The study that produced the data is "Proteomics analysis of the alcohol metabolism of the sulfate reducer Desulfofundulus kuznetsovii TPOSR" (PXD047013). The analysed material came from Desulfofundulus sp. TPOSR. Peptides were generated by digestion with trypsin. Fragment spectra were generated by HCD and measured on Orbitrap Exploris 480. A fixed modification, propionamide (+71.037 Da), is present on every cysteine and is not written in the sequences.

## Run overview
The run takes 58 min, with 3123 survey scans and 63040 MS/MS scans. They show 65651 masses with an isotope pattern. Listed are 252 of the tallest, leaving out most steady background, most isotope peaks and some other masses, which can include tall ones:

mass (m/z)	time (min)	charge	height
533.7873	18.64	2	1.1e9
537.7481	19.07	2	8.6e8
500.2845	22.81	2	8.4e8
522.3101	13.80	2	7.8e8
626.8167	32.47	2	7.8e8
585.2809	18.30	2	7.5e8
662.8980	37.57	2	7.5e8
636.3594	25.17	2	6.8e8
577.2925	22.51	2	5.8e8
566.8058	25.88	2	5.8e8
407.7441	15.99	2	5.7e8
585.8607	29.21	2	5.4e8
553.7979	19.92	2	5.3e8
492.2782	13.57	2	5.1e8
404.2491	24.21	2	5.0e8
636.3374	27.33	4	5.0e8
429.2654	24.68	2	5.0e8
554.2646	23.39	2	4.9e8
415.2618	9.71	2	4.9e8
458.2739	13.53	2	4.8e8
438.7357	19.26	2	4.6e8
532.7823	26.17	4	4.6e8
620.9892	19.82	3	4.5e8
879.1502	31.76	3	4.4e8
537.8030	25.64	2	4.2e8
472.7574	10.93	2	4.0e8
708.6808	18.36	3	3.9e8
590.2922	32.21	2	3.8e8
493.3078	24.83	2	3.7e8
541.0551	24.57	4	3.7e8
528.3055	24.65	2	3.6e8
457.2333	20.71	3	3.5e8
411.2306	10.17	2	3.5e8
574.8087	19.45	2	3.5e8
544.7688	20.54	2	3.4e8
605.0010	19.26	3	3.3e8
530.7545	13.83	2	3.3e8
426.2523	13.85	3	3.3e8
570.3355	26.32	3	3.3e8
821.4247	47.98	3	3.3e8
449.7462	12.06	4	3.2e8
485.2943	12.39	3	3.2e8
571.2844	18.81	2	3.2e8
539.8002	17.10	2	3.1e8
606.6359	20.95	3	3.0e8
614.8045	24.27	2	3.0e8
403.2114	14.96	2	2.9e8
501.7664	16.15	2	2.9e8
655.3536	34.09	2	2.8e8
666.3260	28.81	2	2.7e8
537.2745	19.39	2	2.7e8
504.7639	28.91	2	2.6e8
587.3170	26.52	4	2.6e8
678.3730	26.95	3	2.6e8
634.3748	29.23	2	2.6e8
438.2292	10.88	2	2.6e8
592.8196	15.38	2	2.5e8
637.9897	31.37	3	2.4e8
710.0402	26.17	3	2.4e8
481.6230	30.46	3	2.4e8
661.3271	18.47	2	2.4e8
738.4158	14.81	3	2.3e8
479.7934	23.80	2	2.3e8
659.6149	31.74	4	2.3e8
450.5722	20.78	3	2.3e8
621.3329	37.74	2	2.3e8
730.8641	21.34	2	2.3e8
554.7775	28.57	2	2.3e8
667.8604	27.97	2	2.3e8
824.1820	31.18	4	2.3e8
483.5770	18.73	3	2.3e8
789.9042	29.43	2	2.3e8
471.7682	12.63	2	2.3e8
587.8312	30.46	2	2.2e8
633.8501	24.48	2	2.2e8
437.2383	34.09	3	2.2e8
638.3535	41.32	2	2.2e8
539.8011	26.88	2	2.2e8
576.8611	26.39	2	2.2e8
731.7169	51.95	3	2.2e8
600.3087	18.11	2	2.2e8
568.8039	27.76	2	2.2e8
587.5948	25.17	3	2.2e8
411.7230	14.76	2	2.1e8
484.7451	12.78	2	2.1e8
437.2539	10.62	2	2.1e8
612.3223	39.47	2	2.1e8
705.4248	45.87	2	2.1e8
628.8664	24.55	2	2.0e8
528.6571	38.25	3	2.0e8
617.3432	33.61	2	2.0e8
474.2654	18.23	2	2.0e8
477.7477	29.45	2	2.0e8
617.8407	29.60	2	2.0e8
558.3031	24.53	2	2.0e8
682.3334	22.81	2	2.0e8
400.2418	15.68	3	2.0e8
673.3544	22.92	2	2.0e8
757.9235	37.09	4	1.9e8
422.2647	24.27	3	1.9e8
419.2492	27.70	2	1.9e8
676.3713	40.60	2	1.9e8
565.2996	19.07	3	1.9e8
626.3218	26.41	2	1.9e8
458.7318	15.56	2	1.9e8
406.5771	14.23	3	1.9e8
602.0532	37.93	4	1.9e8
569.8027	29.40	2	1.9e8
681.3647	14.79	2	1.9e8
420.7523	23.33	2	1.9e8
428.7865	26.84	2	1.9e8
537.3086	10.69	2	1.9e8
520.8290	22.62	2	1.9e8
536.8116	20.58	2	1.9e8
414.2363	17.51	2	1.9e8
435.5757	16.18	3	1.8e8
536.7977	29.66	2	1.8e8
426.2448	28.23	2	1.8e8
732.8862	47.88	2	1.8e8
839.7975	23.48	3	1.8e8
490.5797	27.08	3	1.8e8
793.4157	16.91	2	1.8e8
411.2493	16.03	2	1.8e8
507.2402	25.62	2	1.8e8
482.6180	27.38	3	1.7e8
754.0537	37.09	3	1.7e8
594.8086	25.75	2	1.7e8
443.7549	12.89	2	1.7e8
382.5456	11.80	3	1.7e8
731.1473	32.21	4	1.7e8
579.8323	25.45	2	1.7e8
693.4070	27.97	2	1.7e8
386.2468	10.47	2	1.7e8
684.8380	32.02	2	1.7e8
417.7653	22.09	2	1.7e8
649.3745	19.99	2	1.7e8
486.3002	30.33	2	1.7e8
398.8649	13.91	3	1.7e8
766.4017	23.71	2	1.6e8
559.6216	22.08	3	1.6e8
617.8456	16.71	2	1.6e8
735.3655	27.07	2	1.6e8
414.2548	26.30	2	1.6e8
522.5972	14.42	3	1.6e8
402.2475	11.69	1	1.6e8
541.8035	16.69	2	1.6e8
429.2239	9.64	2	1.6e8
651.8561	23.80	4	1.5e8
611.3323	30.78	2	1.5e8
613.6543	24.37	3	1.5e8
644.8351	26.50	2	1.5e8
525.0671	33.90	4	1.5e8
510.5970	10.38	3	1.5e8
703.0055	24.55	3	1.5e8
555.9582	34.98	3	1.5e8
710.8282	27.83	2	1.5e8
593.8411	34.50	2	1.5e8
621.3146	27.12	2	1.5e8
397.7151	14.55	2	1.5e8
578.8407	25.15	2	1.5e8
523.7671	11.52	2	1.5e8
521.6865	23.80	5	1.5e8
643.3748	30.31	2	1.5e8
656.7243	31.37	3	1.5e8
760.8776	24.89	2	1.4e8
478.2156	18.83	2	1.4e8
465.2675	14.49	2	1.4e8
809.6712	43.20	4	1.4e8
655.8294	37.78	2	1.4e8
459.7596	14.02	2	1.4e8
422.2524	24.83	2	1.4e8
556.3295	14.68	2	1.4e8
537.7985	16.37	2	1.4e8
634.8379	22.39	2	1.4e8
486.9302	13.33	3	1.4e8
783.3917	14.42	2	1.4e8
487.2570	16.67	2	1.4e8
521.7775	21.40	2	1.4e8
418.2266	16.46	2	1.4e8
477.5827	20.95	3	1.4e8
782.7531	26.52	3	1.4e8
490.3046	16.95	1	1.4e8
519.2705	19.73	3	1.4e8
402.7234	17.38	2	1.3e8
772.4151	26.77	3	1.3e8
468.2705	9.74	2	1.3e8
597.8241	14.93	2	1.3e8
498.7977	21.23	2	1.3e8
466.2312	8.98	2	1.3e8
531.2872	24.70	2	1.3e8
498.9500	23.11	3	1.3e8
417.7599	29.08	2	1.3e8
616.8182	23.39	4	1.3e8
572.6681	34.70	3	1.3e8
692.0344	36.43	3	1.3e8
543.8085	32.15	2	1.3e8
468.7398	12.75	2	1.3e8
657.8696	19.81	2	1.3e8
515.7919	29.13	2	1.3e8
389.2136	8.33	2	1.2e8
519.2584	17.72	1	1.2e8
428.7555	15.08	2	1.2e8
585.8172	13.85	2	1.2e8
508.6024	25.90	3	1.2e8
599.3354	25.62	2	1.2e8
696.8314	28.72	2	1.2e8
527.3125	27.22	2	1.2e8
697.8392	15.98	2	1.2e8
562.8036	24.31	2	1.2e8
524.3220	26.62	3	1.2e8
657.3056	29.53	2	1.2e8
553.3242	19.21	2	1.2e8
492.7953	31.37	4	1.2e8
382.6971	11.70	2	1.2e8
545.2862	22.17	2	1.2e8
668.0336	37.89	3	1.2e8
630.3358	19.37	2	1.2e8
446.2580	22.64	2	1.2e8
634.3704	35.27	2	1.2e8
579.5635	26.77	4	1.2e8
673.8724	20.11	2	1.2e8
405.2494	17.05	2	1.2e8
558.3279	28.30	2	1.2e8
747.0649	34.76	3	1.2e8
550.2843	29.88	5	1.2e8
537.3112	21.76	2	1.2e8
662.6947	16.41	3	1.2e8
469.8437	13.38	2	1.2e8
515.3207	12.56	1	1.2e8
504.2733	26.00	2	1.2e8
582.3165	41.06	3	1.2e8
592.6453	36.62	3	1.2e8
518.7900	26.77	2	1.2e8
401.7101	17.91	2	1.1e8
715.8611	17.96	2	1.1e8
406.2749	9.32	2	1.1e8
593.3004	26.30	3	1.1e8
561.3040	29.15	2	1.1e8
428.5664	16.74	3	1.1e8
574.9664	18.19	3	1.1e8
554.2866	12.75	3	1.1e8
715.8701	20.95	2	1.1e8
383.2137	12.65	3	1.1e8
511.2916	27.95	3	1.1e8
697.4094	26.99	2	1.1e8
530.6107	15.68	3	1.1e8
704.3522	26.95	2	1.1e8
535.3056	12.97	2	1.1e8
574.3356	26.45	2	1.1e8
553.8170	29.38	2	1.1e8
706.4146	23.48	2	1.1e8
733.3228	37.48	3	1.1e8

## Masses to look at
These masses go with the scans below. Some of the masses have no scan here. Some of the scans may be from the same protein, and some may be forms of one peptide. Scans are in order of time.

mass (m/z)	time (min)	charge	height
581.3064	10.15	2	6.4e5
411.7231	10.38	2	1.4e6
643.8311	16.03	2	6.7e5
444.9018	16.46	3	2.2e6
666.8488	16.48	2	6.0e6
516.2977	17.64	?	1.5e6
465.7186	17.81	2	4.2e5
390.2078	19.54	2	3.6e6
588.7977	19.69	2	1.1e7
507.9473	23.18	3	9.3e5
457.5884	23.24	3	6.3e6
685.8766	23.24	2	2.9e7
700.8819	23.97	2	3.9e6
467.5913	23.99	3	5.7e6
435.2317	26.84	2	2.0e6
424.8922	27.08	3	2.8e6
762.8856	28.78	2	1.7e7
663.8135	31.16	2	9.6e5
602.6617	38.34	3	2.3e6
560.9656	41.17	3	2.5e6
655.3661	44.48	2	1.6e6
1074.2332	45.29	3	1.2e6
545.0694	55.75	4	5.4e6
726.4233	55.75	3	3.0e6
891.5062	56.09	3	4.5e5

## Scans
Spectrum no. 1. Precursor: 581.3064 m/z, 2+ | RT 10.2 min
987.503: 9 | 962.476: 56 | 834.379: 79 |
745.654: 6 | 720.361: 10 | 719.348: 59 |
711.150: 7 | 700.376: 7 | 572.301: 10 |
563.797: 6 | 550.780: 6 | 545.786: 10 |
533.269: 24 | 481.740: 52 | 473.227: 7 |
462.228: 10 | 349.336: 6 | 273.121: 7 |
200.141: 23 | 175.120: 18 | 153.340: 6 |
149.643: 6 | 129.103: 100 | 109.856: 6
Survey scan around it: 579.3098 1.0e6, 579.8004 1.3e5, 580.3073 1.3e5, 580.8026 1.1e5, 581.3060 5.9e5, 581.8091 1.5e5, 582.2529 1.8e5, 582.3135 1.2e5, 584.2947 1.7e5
Fragment annotation:
y1 +R: 175.120
y4 +TAD: 462.228
y5 +A: 533.269
y6 +W: 719.348
y7 +D: 834.379
y8 +K: 962.476
y8^2+: 481.740
y9^2+ +K: 545.786
b2 +AK: 200.141
b6: 700.376
b9 +TAD: 987.503
y2-NH3: 273.121
y8-NH3^2+: 473.227
prec-H2O^2+: 572.301
Ranked matches:
1. AKKDWATADR, probability 99%

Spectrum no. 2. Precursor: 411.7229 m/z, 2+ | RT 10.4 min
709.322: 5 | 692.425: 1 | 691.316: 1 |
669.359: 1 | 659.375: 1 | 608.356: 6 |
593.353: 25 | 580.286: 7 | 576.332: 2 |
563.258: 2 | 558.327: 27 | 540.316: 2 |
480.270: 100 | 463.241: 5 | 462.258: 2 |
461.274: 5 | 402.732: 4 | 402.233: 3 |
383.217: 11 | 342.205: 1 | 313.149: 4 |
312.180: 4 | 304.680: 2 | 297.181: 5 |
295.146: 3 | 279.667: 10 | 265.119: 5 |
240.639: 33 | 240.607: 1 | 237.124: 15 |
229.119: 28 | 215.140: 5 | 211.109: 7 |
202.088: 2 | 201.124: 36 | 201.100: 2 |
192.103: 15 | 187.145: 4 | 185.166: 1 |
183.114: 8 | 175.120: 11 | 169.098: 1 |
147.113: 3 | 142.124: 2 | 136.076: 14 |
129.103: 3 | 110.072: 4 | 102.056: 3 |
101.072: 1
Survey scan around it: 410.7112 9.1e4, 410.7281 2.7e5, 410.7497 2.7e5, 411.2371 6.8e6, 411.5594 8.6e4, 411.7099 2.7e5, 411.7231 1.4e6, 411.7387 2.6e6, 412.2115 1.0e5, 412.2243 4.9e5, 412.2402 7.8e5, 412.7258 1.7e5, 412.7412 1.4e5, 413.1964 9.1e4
Fragment annotation:
y1 +K: 147.113
y4 +SQV: 461.274
y5 +P: 558.327
y5^2+: 279.667
y6 +T: 659.375
b2 +YT: 265.119
y1-H2O: 129.103
y5-H2O: 540.316
a2: 237.124
imm(Q): 101.072
imm(Y): 136.076
Ranked matches:
1. YTPSQVK, probability 70%
2. anything else, probability 30%

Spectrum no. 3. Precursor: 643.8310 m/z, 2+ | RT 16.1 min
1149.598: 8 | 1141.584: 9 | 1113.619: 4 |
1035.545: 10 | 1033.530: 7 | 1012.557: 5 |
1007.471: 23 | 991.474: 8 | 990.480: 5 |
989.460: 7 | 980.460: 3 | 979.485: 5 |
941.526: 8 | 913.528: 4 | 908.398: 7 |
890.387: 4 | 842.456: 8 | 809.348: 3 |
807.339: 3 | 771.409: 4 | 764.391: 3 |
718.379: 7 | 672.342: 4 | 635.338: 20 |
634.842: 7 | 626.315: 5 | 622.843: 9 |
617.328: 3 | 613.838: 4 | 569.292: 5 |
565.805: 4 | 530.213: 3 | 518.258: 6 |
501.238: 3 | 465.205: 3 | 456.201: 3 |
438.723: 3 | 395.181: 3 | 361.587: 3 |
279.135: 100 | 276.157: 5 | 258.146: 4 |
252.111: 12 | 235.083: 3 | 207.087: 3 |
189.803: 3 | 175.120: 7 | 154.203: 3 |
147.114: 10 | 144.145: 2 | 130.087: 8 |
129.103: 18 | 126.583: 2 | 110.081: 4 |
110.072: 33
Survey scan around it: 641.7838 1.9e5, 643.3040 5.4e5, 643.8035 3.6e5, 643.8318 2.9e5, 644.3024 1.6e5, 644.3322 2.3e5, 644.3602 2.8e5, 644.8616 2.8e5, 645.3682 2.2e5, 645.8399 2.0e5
Fragment annotation:
y1 +K: 147.114
y2 +E: 276.157
y4 +NQ: 518.258
y5 +V: 617.328
y6 +T: 718.379
y9 +GFI: 1035.545
y10 +N: 1149.598
b2 +HN: 252.111
b4 +GF: 456.201
b5 +I: 569.292
y1-H2O: 129.103
y1-NH3: 130.087
y2-H2O: 258.146
y4-NH3: 501.238
b2-NH3: 235.083
imm(H): 110.072
Ranked matches:
1. HNGFITVNQEK, probability 99%

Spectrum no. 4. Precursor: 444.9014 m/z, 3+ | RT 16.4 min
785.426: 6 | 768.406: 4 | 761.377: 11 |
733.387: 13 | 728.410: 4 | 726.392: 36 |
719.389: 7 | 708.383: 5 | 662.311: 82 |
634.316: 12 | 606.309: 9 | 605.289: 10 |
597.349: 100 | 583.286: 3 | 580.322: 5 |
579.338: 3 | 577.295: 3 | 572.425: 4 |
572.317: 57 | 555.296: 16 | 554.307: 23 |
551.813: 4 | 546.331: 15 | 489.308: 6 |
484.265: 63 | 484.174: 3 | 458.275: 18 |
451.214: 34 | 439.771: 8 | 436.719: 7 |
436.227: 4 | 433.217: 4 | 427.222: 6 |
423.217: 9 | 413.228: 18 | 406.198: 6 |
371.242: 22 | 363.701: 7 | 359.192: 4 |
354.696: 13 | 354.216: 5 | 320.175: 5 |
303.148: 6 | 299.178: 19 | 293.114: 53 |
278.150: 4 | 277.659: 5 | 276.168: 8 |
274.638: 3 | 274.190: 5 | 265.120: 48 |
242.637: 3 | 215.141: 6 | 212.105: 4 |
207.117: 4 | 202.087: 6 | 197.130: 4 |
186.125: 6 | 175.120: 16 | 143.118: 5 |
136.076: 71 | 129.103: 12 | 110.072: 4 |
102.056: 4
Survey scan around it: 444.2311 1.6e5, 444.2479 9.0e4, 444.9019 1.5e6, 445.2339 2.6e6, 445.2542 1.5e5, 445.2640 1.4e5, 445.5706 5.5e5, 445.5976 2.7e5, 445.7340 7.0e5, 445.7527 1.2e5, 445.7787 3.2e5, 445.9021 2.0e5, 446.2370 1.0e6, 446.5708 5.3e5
Fragment annotation:
y1 +R: 175.120
y2 +V: 274.190
y3 +P: 371.242
y3^2+: 186.125
y4 +S: 458.275
y5 +N: 572.317
y7 +GV: 728.410
y8 +G: 785.426
b2 +RY: 320.175
b3 +M: 451.214
b4^2+ +P: 274.638
b5 +G: 605.289
b5^2+: 303.148
b6 +G: 662.311
b7 +V: 761.377
y3-NH3: 354.216
y5-H2O: 554.307
y5-NH3: 555.296
y5-H2O^2+: 277.659
y5-NH3^2+: 278.150
y8-NH3: 768.406
a3: 423.217
a5: 577.295
a6: 634.316
a7: 733.387
int PV: 197.130
int PGG: 212.105
imm(Y): 136.076
Ranked matches:
1. RYMPGGVNSPVR, probability 99%

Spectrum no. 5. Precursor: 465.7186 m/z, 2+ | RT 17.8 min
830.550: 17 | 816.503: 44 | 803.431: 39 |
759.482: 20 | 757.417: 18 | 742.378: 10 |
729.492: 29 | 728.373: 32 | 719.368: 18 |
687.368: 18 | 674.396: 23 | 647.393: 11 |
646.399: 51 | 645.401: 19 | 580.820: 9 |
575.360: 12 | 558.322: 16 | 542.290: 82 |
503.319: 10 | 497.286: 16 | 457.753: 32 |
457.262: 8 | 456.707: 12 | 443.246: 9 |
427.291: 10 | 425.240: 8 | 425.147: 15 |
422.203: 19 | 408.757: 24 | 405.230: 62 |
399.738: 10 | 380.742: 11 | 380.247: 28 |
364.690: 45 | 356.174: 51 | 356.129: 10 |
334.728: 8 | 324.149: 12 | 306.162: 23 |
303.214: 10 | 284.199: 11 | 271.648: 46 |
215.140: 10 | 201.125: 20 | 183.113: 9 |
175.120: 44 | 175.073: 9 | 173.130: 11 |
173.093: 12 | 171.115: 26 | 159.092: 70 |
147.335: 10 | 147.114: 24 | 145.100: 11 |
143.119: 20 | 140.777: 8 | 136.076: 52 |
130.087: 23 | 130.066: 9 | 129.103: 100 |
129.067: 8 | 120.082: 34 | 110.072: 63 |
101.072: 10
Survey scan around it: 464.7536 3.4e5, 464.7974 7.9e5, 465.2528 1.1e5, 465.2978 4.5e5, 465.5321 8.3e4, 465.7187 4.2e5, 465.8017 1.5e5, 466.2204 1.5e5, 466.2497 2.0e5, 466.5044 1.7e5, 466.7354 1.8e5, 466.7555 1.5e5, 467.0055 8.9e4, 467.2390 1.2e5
Fragment annotation:
y1 +R: 175.120
y2 +M: 306.162
y3 +V: 405.230
y4 +H: 542.290
y4^2+: 271.648
y5 +W: 728.373
y5^2+: 364.690
y6^2+ +D: 422.203
y5-NH3^2+: 356.174
a2: 175.073
prec-H2O^2+: 456.707
imm(H): 110.072
imm(W): 159.092
Ranked matches:
1. SDWHVMR, probability 95%

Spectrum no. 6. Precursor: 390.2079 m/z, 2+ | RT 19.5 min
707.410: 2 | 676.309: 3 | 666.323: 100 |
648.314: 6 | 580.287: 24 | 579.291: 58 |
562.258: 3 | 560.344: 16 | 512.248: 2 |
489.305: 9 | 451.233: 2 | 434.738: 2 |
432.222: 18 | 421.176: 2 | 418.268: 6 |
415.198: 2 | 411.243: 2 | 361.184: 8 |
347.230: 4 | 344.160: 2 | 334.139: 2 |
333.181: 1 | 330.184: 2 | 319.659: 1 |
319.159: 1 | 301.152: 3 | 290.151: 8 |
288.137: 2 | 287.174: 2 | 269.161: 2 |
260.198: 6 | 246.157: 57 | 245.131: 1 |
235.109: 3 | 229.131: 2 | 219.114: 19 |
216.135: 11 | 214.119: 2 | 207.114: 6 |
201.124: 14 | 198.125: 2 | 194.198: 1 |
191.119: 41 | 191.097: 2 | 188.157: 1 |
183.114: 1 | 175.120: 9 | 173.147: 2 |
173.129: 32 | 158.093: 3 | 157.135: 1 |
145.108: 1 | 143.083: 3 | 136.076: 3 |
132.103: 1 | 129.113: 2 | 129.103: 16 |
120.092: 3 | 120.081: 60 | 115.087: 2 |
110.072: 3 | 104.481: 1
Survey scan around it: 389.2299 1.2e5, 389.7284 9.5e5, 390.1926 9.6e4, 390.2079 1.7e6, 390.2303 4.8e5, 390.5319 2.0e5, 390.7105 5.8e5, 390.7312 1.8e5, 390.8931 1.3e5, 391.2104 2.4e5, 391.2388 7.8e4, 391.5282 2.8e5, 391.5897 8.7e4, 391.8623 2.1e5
Fragment annotation:
y1 +R: 175.120
y2 +A: 246.157
y3 +D: 361.184
y4 +A: 432.222
y5 +F: 579.291
y5^2+: 290.151
y6 +S: 666.323
b2 +IS: 201.124
y1-NH3: 158.093
y2-NH3: 229.131
y3-NH3: 344.160
y4-NH3: 415.198
y5-NH3: 562.258
y6-H2O: 648.314
b2-H2O: 183.114
b3-H2O: 330.184
a2: 173.129
int FA-CO: 191.119
int SF-CO: 207.114
int FA: 219.114
int SF: 235.109
int FAD: 334.139
int SFAD: 421.176
imm(F): 120.081
imm(R): 129.113
Ranked matches:
1. ISFADAR, probability 99%

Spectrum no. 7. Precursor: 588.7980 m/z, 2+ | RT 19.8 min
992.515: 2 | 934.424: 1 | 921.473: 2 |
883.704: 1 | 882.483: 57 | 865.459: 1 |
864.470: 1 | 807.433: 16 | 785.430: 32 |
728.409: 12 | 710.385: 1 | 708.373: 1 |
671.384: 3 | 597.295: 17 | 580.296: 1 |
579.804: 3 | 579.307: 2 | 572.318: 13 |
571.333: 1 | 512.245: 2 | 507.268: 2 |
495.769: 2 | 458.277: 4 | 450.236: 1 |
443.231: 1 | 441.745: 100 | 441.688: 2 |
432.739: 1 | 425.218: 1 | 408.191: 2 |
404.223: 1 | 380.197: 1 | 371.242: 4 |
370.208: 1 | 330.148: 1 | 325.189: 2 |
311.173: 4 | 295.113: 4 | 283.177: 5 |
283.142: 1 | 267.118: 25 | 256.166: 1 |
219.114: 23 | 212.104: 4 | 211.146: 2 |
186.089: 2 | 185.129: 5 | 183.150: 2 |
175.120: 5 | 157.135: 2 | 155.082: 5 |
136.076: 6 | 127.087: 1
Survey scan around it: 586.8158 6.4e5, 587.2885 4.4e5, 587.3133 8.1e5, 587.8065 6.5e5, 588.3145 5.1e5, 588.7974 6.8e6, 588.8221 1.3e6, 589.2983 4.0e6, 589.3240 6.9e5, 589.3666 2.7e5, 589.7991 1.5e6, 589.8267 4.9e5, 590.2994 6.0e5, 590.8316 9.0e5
Against scan 4, the neutral mass is about 156.10 Da lighter. Shared peaks include scan 4's y1, y3, y4, y5, y7 and y8. Moved by the same mass: that scan's b3 to 295.113 (b2 here).
Fragment annotation:
y1 +R: 175.120
y3 +PV: 371.242
y4 +S: 458.277
y5 +N: 572.318
y6 +V: 671.384
y7 +G: 728.409
y8 +G: 785.430
y9 +P: 882.483
y9^2+: 441.745
y10^2+ +M: 507.268
b2 +YM: 295.113
y9-H2O: 864.470
y9-NH3: 865.459
y9-H2O^2+: 432.739
a2: 267.118
int PG-CO: 127.087
int PG: 155.082
int PGG: 212.104
int PGGV: 311.173
int PGGVN: 425.218
int PGGVNS: 512.245
imm(Y): 136.076
Ranked matches:
1. YMPGGVNSPVR, probability 99%
Likely also present: LAANPIPGMHR [z=2] - b2 185.129, b3 256.166, b4 370.208, y5 597.295, y6 710.385, y7 807.433, y8 921.473, y9 992.515

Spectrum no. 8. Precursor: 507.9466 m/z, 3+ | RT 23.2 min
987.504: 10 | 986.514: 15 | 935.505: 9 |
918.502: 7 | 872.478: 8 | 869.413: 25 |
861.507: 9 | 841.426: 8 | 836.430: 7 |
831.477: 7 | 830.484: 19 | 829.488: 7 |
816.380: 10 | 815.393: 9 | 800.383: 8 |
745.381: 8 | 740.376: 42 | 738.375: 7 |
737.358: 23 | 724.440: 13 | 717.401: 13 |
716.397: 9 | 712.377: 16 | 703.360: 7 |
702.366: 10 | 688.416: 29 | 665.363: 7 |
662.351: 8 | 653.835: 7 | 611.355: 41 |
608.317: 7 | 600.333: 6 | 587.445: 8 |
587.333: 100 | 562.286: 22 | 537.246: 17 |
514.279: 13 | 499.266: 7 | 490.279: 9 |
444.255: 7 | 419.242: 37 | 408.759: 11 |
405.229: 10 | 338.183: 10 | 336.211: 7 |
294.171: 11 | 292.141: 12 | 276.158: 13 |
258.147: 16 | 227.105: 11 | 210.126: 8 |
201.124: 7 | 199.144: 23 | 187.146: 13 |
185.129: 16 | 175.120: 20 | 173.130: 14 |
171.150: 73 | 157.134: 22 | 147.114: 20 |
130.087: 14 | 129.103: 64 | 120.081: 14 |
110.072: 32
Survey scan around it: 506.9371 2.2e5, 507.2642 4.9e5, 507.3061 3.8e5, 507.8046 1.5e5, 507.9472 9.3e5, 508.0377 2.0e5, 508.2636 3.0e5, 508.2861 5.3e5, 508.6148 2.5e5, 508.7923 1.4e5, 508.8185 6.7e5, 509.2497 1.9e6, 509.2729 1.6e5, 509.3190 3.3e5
Fragment annotation:
y1 +R: 175.120
y3 +PF: 419.242
y3^2+: 210.126
y4 +A: 490.279
y5 +P: 587.333
y5^2+: 294.171
y6 +N[Deamidated]: 702.366
y8 +GI: 872.478
y9 +N: 986.514
y10^2+ +H: 562.286
y12^2+ +TV: 662.351
b2 +VV: 199.144
b9: 935.505
y12-NH3^2+: 653.835
y13-NH3^2+: 703.360
b13-H2O^2+: 665.363
a2: 171.150
int TVH: 338.183
imm(H): 110.072
imm(F): 120.081
Ranked matches:
1. VVTVHNGIN[Deamidated]PAPFR, probability 95%

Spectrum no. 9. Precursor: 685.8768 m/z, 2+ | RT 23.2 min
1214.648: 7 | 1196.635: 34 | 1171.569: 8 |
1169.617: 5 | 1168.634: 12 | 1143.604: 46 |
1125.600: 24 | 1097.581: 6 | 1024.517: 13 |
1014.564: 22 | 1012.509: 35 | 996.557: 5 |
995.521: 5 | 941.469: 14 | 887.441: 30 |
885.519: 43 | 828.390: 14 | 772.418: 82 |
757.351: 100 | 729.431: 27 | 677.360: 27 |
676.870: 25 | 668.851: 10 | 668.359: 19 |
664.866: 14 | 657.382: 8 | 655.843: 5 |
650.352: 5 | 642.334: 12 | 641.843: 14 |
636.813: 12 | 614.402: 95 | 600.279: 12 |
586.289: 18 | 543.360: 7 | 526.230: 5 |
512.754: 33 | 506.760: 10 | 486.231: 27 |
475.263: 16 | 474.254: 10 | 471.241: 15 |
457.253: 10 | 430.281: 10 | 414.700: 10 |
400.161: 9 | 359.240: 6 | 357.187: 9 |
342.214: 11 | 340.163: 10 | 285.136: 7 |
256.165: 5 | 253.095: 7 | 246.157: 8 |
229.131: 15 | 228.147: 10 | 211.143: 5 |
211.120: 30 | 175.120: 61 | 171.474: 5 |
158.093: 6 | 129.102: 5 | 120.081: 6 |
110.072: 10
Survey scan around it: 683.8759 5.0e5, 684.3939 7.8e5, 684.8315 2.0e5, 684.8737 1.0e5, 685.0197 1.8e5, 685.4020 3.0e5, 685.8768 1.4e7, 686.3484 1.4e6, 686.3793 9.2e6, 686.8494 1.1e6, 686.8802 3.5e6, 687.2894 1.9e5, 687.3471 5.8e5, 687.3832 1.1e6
Fragment annotation:
y1 +R: 175.120
y2 +A: 246.157
y3 +L: 359.240
y4 +A: 430.281
y5 +L: 543.360
y6 +A: 614.402
y7 +D: 729.431
y9 +GV: 885.519
y10 +E: 1014.564
y11 +E: 1143.604
y12^2+ +R: 650.352
b2 +AR: 228.147
b3 +E: 357.187
b4 +E: 486.231
b7 +GVD: 757.351
b8 +A: 828.390
b8^2+: 414.700
b9 +L: 941.469
b9^2+: 471.241
b10 +A: 1012.509
b10^2+: 506.760
b11 +L: 1125.600
b12 +A: 1196.635
y1-NH3: 158.093
y2-NH3: 229.131
y3-NH3: 342.214
y10-H2O: 996.557
y12-NH3^2+: 641.843
b2-NH3: 211.120
b3-NH3: 340.163
b5-NH3: 526.230
a12: 1168.634
prec-H2O^2+: 676.870
prec-NH3^2+: 677.360
int ALA: 256.165
Ranked matches:
1. AREEGVDALALAR, probability 99%
Likely also present: VTFHDPCNLVR [z=2] - b5 600.279, y6 772.418, y7 887.441, y9 1171.569

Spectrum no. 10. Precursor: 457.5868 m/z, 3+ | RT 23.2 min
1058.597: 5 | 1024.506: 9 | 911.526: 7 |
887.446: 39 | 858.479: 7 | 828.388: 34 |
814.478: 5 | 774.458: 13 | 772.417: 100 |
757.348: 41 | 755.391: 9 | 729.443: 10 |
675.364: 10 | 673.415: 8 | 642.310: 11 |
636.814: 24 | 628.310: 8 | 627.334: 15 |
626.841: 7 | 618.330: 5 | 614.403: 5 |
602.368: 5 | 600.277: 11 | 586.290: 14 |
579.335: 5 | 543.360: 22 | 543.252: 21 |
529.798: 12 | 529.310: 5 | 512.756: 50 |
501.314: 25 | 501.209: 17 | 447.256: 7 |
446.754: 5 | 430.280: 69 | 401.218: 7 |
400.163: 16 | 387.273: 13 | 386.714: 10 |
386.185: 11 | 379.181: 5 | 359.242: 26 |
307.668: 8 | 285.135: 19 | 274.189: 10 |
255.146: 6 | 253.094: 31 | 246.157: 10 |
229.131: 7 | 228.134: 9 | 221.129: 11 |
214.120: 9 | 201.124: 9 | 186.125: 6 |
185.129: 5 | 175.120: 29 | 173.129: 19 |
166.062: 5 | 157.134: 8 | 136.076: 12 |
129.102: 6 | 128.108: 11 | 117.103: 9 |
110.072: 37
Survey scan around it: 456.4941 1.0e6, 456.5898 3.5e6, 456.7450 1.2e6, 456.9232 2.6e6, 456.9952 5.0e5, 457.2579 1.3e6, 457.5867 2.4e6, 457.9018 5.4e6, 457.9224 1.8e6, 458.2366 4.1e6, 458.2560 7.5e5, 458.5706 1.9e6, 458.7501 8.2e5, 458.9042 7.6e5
The same neutral mass as scan 9, in a different charge state and at about the same time. Shared peaks include that scan's b7, b8, y1, y2, y3, y4, y5 and y6.
Fragment annotation:
y1 +R: 175.120
y2 +A: 246.157
y3 +L: 359.242
y4 +A: 430.280
y5 +L: 543.360
y6 +A: 614.403
b5: 543.252
b6 +V: 642.310
b7 +D: 757.348
b7^2+: 379.181
b8 +A: 828.388
y2-NH3: 229.131
Ranked matches:
1. AREEGVDALALAR, probability 99%
Likely also present: VTFHDPCNLVR [z=3] - b2 201.124, y2 274.189, y3 387.273, y4 501.314, b5 600.277, y5 675.364, y6 772.417, y7 887.446, y8 1024.506

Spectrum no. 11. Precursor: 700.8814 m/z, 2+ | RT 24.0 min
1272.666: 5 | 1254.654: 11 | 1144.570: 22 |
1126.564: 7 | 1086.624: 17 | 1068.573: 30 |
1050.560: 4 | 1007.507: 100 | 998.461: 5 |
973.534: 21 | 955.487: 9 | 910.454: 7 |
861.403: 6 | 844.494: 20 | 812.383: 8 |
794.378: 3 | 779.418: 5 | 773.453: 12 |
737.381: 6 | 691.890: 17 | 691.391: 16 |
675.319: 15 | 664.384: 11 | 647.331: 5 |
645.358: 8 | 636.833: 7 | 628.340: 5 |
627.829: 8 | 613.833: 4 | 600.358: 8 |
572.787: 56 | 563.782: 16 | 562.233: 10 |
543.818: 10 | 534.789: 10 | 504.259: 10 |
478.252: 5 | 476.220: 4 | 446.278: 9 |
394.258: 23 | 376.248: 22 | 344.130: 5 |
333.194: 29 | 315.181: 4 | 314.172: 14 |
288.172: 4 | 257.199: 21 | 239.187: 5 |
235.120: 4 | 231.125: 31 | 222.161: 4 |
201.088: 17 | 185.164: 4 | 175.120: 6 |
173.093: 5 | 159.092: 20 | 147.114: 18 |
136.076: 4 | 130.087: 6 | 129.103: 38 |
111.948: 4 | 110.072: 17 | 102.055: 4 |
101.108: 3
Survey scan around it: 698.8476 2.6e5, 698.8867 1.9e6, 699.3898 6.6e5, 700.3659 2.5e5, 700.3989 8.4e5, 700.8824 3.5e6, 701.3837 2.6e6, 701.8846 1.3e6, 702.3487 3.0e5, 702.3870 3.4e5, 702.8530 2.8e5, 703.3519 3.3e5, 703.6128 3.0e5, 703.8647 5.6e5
Fragment annotation:
y1 +K: 147.114
y2 +W: 333.194
y3 +L: 446.278
y5 +FA: 664.384
y6 +D: 779.418
y7 +M: 910.454
y8 +P: 1007.507
y8^2+: 504.259
y9 +H: 1144.570
y9^2+: 572.787
y10 +K: 1272.666
y10^2+: 636.833
b2 +KK: 257.199
b3 +H: 394.258
b6 +PMD: 737.381
b8 +FA: 955.487
b8^2+: 478.252
b9 +L: 1068.573
b9^2+: 534.789
b10 +W: 1254.654
b10^2+: 627.829
y1-H2O: 129.103
y1-NH3: 130.087
y2-H2O: 315.181
y9-H2O: 1126.564
y9-H2O^2+: 563.782
b2-H2O: 239.187
b3-H2O: 376.248
b9-H2O: 1050.560
a1: 101.108
int HP: 235.120
int PMD: 344.130
int PMDFA: 562.233
int PMDFAL: 675.319
imm(H): 110.072
imm(W): 159.092
Ranked matches:
1. KKHPMDFALWK, probability 99%
Likely also present: EAILEAKEEVLR [z=2] - y1 175.120, b2 201.088, b3 314.172, y5 645.358, y6 773.453, y7 844.494, y8 973.534, y9 1086.624

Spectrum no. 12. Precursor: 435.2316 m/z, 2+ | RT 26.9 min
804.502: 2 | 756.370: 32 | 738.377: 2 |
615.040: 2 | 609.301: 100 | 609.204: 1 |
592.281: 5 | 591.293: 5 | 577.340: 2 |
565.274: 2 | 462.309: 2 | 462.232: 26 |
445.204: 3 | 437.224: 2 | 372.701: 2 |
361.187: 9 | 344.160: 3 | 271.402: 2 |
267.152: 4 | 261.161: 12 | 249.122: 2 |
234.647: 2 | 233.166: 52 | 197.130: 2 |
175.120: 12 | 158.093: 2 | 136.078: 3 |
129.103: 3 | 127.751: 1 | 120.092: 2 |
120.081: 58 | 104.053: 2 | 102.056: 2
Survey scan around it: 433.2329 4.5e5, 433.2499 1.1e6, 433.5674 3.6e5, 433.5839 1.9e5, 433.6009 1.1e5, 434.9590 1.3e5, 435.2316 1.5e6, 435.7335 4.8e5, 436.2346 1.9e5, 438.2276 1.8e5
Fragment annotation:
y1 +R: 175.120
y3 +GE: 361.187
y4 +T: 462.232
y5 +F: 609.301
y6 +F: 756.370
b2 +LF: 261.161
y1-NH3: 158.093
y3-NH3: 344.160
y4-NH3: 445.204
y5-H2O: 591.293
y5-NH3: 592.281
a2: 233.166
int FT: 249.122
imm(E): 102.056
imm(F): 120.081
Ranked matches:
1. LFFTGER, probability 99%

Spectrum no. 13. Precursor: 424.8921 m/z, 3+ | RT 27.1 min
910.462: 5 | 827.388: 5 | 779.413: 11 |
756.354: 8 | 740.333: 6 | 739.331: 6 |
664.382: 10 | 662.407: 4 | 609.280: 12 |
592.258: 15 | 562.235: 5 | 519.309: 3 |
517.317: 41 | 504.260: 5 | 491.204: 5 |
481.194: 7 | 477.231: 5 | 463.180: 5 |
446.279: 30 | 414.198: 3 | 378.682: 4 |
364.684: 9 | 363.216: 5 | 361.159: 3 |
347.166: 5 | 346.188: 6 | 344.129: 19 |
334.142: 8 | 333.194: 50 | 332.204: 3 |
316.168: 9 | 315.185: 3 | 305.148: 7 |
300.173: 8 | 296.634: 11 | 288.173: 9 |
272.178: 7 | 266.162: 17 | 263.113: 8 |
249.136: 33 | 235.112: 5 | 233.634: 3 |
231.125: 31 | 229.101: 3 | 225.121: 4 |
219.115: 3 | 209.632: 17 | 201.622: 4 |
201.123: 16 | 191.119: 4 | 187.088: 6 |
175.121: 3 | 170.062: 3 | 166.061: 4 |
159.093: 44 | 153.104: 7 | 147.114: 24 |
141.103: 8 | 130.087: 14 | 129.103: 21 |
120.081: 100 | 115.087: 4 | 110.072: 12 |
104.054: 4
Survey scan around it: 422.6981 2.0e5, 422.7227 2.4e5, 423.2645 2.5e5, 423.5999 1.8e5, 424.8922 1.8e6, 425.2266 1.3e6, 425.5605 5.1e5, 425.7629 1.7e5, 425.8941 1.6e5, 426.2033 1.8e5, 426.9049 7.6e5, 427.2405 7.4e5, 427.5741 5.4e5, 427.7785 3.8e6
Against scan 11, the neutral mass is about 128.09 Da lighter. The peaks in common include scan 11's y1, y2, y3, y5, y6, y7 and y8^2+. Moved by the same mass, divided by the ion's charge: scan 11's b3 to 266.162 (b2 here), b6 to 609.280 (b5 here), b8 to 827.388 (b7 here), b8^2+ to 414.198 (b7^2+ here).
Fragment annotation:
y1 +K: 147.114
y2 +W: 333.194
y3 +L: 446.279
y4 +A: 517.317
y5 +F: 664.382
y6 +D: 779.413
y7 +M: 910.462
y8^2+ +P: 504.260
b2 +KH: 266.162
b3 +P: 363.216
b5 +MD: 609.280
b5^2+: 305.148
b6 +F: 756.354
b6^2+: 378.682
b7 +A: 827.388
b7^2+: 414.198
y1-H2O: 129.103
y1-NH3: 130.087
y2-H2O: 315.185
y2-NH3: 316.168
b2-NH3: 249.136
b3-NH3: 346.188
b4-NH3: 477.231
b5-NH3: 592.258
b5-NH3^2+: 296.634
b6-NH3: 739.331
int FA-CO: 191.119
int FA: 219.115
int PM: 229.101
int LW-CO: 272.178
int LW: 300.173
int DFA: 334.142
int PMD: 344.129
int PMDFA: 562.235
imm(M): 104.054
imm(H): 110.072
imm(F): 120.081
imm(W): 159.093
Ranked matches:
1. KHPMDFALWK, probability 99%

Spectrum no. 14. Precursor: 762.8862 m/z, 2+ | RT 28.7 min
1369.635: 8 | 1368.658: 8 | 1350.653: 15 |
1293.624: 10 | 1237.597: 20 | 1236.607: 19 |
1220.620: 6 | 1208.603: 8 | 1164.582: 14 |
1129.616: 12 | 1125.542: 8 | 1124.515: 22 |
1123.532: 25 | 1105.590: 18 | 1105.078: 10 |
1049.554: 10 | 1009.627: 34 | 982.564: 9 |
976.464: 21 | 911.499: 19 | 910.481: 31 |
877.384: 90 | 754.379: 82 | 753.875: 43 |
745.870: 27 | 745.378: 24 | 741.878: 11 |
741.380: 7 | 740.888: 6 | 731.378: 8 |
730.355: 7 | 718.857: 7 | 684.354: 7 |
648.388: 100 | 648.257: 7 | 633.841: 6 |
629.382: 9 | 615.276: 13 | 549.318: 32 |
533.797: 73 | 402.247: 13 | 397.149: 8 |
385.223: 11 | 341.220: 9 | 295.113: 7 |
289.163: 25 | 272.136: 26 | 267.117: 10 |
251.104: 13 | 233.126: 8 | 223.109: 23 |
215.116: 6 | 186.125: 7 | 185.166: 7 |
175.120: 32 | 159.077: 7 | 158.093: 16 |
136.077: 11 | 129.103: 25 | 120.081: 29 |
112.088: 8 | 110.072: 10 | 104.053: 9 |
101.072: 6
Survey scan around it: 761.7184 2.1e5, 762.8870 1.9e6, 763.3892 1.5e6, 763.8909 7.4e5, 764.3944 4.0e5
Fragment annotation:
y1 +R: 175.120
y3 +GG: 289.163
y4 +I: 402.247
y5 +F: 549.318
y6 +V: 648.388
y8 +FD: 910.481
y9^2+ +R: 533.797
b2 +AS: 159.077
b8: 877.384
b9 +V: 976.464
b10 +F: 1123.532
b11 +I: 1236.607
b12 +G: 1293.624
b13 +G: 1350.653
y1-NH3: 158.093
y2-NH3: 215.116
y3-NH3: 272.136
y4-NH3: 385.223
y9-NH3: 1049.554
y10-NH3: 1164.582
y13-NH3^2+: 718.857
prec-H2O^2+: 753.875
prec-NH3^2+: 754.379
imm(Q): 101.072
imm(R-NH3): 112.088
imm(F): 120.081
Ranked matches:
1. ASGQDRFDVFIGGR, probability 99%

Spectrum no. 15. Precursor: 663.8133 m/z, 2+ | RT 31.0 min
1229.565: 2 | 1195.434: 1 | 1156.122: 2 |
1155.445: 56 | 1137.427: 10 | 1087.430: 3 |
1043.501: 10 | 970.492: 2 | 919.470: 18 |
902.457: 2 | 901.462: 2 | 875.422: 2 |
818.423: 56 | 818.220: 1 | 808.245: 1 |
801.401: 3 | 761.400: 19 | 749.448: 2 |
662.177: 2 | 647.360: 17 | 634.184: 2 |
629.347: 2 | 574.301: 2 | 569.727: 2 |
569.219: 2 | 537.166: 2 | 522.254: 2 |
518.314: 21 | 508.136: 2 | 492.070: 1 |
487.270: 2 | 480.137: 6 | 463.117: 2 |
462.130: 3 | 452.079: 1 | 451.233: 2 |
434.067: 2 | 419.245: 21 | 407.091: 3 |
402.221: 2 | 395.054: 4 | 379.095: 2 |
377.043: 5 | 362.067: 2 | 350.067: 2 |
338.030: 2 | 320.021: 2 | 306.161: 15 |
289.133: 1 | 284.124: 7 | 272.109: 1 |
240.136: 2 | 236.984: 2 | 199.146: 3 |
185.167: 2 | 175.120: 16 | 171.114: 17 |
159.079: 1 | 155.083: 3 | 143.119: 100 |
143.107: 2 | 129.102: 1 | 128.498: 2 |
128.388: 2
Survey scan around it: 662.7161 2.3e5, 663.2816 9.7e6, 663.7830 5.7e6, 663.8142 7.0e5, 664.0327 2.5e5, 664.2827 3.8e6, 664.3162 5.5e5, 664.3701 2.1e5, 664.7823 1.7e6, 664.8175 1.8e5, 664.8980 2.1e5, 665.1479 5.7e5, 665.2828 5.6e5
Fragment annotation:
y4: 487.270
y5 +S: 574.301
y9: 1043.501
y9^2+: 522.254
y11 +GE: 1229.565
b2 +PG: 155.083
b3 +E: 284.124
y1-H2O: 129.102
Ranked matches:
1. PGEPAWDSPWGK, probability 85%
2. anything else, probability 15%

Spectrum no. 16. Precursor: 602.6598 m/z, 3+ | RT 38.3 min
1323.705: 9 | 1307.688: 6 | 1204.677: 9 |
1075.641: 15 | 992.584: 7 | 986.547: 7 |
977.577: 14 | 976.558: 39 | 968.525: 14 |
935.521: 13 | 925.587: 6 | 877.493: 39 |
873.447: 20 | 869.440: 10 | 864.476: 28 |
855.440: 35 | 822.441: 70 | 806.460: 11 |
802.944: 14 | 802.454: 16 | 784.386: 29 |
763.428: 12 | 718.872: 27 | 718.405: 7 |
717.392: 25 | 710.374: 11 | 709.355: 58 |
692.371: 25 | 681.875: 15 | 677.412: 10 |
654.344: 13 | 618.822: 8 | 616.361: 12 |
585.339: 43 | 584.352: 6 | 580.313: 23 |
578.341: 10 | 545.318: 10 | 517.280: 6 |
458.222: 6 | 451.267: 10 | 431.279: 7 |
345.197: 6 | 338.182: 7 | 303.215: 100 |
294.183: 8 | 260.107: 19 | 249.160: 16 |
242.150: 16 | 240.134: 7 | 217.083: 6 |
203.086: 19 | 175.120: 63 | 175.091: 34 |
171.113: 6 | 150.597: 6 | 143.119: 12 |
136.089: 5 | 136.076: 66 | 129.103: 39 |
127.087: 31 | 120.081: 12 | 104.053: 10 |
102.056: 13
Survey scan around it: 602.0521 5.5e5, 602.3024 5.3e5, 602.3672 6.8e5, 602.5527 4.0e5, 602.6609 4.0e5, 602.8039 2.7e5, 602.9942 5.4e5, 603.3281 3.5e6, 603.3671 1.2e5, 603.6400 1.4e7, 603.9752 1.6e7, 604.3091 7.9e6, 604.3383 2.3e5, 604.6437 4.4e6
Fragment annotation:
y1 +R: 175.120
y2 +K: 303.215
y4 +AG: 431.279
y5 +F: 578.341
y6 +V: 677.412
y7 +E: 806.460
y8 +A: 877.493
y9 +V: 976.558
y10 +V: 1075.641
y11 +E: 1204.677
y13^2+ +GT: 681.875
y14^2+ +A: 717.392
y16^2+ +GL: 802.454
b2 +AM: 203.086
b3 +G: 260.107
a2: 175.091
int GLA: 242.150
imm(E): 102.056
imm(M): 104.053
imm(F): 120.081
Ranked matches:
1. AMGLAGTEVVAEVFAGKR, probability 99%
Likely also present: EGGLKPQYIIEELYR [z=3] - y2 338.182, y3 451.267, y4 580.313, y5 709.355, y6 822.441, b8 873.447, y7 935.521, y10 1323.705

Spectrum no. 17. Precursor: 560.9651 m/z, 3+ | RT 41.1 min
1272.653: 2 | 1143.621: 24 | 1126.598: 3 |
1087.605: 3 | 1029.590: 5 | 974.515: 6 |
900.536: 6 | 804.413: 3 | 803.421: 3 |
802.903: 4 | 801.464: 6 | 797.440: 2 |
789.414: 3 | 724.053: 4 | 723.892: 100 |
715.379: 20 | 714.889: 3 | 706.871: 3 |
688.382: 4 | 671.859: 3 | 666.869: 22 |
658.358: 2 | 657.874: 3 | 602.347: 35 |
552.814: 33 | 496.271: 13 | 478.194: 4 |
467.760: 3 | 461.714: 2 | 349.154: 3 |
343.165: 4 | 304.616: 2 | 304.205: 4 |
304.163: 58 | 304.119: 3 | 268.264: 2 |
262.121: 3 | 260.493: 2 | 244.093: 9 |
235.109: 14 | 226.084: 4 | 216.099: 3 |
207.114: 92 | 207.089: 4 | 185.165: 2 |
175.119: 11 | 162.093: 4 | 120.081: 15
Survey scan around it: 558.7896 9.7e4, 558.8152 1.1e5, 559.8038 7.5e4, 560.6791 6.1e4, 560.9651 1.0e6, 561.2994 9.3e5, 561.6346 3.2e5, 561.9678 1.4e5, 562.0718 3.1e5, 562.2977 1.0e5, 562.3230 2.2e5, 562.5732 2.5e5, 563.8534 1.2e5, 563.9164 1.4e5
Fragment annotation:
y1 +R: 175.119
y2 +E: 304.163
y7^2+: 467.760
y8^2+ +G: 496.271
y9^2+ +L: 552.814
y10^2+ +V: 602.347
y11^2+ +E: 666.869
y12^2+ +N: 723.892
b2 +SF: 235.109
b3 +N: 349.154
b4 +E: 478.194
y6-H2O: 803.421
y8-NH3: 974.515
y11-NH3^2+: 658.358
y12-H2O^2+: 714.889
y12-NH3^2+: 715.379
a2: 207.114
int NE-CO: 216.099
int NE-H2O: 226.084
int NE: 244.093
int FN: 262.121
int NEV: 343.165
imm(F): 120.081
Ranked matches:
1. SFNEVLGLFRVDER, probability 99%

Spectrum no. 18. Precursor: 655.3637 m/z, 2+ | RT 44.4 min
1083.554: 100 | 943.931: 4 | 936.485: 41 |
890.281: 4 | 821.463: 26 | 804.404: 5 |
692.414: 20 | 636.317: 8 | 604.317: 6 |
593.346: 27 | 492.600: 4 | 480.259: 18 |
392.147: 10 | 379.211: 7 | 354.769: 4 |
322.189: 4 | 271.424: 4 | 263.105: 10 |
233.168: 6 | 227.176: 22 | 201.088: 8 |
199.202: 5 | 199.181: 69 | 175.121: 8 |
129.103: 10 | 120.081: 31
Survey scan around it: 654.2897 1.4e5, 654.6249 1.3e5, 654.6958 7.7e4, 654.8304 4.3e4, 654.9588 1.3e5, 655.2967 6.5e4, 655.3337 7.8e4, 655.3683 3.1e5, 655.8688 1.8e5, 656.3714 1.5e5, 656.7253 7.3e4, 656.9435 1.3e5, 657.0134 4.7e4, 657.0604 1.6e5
Fragment annotation:
y1 +R: 175.121
y2 +F: 322.189
y3 +G: 379.211
y4 +T: 480.259
y5 +I: 593.346
y6 +V: 692.414
y7 +E: 821.463
y8 +D: 936.485
y9 +F: 1083.554
b2 +LI: 227.176
a2: 199.181
int FD: 263.105
int FDE: 392.147
imm(F): 120.081
Ranked matches:
1. LIFDEVITGFR, probability 99%

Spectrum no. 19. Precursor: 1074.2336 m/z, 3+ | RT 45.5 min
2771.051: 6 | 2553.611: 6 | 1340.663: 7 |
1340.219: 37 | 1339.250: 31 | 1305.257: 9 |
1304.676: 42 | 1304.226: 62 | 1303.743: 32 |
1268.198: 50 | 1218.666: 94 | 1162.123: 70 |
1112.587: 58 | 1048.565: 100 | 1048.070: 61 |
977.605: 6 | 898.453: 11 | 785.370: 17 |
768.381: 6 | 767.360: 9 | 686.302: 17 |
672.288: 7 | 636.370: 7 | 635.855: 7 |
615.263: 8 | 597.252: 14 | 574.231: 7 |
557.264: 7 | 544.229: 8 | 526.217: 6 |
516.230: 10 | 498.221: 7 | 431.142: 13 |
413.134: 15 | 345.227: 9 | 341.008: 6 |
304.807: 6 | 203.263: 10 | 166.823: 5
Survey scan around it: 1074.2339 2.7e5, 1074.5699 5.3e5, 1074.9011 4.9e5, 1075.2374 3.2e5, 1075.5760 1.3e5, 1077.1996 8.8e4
Fragment annotation:
y3 +GLR: 345.227
y11^2+: 635.855
y20^2+: 1048.070
y21^2+ +E: 1112.587
y22^2+ +V: 1162.123
y23^2+ +I: 1218.666
y24^2+ +V: 1268.198
y26^2+ +AA: 1339.250
b4: 431.142
b5 +I: 544.229
b6 +A: 615.263
b7 +A: 686.302
b8 +V: 785.370
b9 +I: 898.453
b4-H2O: 413.134
b5-H2O: 526.217
b6-H2O: 597.252
b8-H2O: 767.360
b13-H2O: 1304.676
a5: 516.230
y20^2+ iso1: 1048.565
Ranked matches:
1. EGEDIAAVIVEPVAGNMGVVPPREGFLEGLR, probability 90%

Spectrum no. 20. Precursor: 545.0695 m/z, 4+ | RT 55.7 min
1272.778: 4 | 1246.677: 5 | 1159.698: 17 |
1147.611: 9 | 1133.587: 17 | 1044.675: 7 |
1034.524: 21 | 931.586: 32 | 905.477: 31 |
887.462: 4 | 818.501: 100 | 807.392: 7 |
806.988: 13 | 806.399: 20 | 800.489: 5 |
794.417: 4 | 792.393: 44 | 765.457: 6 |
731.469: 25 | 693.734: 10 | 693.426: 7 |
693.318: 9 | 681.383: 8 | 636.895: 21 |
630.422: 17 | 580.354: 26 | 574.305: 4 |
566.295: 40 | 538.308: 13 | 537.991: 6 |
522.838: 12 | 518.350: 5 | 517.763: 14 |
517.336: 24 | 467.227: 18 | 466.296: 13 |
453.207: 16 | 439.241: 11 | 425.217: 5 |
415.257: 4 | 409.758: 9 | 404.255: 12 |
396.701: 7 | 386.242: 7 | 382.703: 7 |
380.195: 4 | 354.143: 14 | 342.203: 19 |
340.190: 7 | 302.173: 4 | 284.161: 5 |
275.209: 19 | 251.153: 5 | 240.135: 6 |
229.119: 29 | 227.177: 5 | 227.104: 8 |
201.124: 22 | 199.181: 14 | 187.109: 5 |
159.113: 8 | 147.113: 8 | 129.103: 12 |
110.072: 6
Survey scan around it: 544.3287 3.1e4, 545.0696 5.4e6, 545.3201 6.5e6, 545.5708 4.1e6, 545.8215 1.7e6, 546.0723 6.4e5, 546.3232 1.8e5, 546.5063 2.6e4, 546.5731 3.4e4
Fragment annotation:
y1 +K: 147.113
y2 +K: 275.209
y3 +E: 404.255
y4 +I: 517.336
y5 +L: 630.422
y6 +T: 731.469
y7 +S: 818.501
y7^2+: 409.758
y8 +I: 931.586
y8^2+: 466.296
y9 +L: 1044.675
y9^2+: 522.838
y10 +D: 1159.698
y10^2+: 580.354
y11 +I: 1272.778
y11^2+: 636.895
y14^3+ +PEI: 537.991
b2 +VS: 187.109
b4 +EH: 453.207
b5 +L: 566.295
b7 +PE: 792.393
b7^2+: 396.701
b8 +I: 905.477
b10 +ID: 1133.587
b11 +L: 1246.677
y1-H2O: 129.103
y3-H2O: 386.242
y7-H2O: 800.489
b8-H2O: 887.462
a2: 159.113
a4: 425.217
int II-CO: 199.181
int IS: 201.124
int PE: 227.104
int II: 227.177
int ID: 229.119
int HL: 251.153
int IST-H2O: 284.161
int IST: 302.173
int LPE: 340.190
int IID: 342.203
int SEH: 354.143
int EHL: 380.195
int LIST: 415.257
int SEHL: 467.227
int PEIIDL: 681.383
imm(H): 110.072
Ranked matches:
1. VSEHLPEIIDLISTLIEKK, probability 99%

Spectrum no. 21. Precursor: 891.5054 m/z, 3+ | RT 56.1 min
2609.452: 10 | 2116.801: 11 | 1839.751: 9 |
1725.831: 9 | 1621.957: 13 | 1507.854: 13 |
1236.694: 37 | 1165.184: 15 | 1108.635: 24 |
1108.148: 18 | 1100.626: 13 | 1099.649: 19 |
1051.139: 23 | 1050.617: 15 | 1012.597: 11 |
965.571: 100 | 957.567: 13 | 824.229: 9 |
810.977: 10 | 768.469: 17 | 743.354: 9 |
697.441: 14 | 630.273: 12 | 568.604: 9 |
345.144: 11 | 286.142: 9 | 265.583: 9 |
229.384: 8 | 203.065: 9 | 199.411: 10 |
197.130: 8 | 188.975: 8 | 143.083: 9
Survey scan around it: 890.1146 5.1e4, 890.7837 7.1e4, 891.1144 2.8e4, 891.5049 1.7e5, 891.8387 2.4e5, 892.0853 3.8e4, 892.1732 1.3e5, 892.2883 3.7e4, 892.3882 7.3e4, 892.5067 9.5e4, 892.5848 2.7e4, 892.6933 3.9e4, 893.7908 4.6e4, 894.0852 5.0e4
Fragment annotation:
y7: 697.441
y8 +A: 768.469
y10 +MI: 1012.597
y11 +S: 1099.649
y15: 1507.854
y16^2+ +I: 810.977
y19^2+ +PVI: 965.571
y21^2+ +GI: 1050.617
y22^2+ +D: 1108.148
b2 +AA: 143.083
b4 +DS: 345.144
b7 +LDG: 630.273
b8 +I: 743.354
b13: 1236.694
int PV: 197.130
int LDG: 286.142
Ranked matches:
1. AADSLDGIPVIIASLHSMIAPAAAVIR, probability 99%

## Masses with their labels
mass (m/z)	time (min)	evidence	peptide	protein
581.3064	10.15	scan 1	AKKDWATADR	cysS
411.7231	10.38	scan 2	YTPSQVK (uncertain)	DUF3866 domain-containing protein (A0A1M6I7I0), if the peptide is right
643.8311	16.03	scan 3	HNGFITVNQEK	cysS
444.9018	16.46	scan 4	RYMPGGVNSPVR	hemL
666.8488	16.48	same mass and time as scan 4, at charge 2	RYMPGGVNSPVR	hemL
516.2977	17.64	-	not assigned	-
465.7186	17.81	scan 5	SDWHVMR	Glycosyltransferase involved in cell wall bisynthesis (A0A1M6J6Q0)
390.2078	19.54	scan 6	ISFADAR	DUF3866 domain-containing protein (A0A1M6I7I0)
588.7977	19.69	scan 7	YMPGGVNSPVR	hemL
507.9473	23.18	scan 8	VVTVHNGIN[Deamidated]PAPFR	Glycosyltransferase involved in cell wall bisynthesis (A0A1M6J6Q0)
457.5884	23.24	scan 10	AREEGVDALALAR	cysS
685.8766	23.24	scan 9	AREEGVDALALAR	cysS
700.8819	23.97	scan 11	KKHPMDFALWK	cysS
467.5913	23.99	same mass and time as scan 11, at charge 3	KKHPMDFALWK	cysS
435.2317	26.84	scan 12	LFFTGER	Glycosyltransferase involved in cell wall bisynthesis (A0A1M6J6Q0)
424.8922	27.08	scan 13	KHPMDFALWK	cysS
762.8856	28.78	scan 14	ASGQDRFDVFIGGR	Nitrite/Sulfite reductase ferredoxin-like half domain-containing protein (A0A1M6AK02)
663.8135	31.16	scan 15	PGEPAWDSPWGK	cysS
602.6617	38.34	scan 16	AMGLAGTEVVAEVFAGKR	Nicotinate phosphoribosyltransferase (A0A1M6KG07)
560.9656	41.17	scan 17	SFNEVLGLFRVDER	cysS
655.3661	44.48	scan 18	LIFDEVITGFR	hemL
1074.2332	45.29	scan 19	EGEDIAAVIVEPVAGNMGVVPPREGFLEGLR	hemL
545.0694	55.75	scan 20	VSEHLPEIIDLISTLIEKK	cysS
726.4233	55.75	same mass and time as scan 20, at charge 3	VSEHLPEIIDLISTLIEKK	cysS
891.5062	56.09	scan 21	AADSLDGIPVIIASLHSMIAPAAAVIR	DUF3866 domain-containing protein (A0A1M6I7I0)

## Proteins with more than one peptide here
- Scans 1, 3, 9, 10, 11, 13, 15, 17 and 20: 8 peptides of Cysteine--tRNA ligase (cysS, A0A1M6G3N2, Desulfofundulus thermosubterraneus). These scans cover residues 77-89, 113-131, 173-183, 187-198, 254-264, 403-416 and 449-458 of its 483 residues.
- Scans 4, 7, 18 and 19: 4 peptides of Glutamate-1-semialdehyde 2,1-aminomutase (hemL, A0A1M6L7K0, Desulfofundulus thermosubterraneus). These scans cover residues 15-26, 196-226 and 236-246 of its 430 residues.
- Scans 5, 8 and 12: 3 peptides of Glycosyltransferase involved in cell wall bisynthesis (SAMN02745219_02528, A0A1M6J6Q0, Desulfofundulus thermosubterraneus). These scans cover residues 68-74, 168-181 and 257-263 of its 399 residues.
- Scans 6 and 21: 2 peptides of DUF3866 domain-containing protein (SAMN02745219_02234, A0A1M6I7I0, Desulfofundulus thermosubterraneus). These scans cover residues 113-139 and 252-258 of its 368 residues. Scan 2 may belong here too.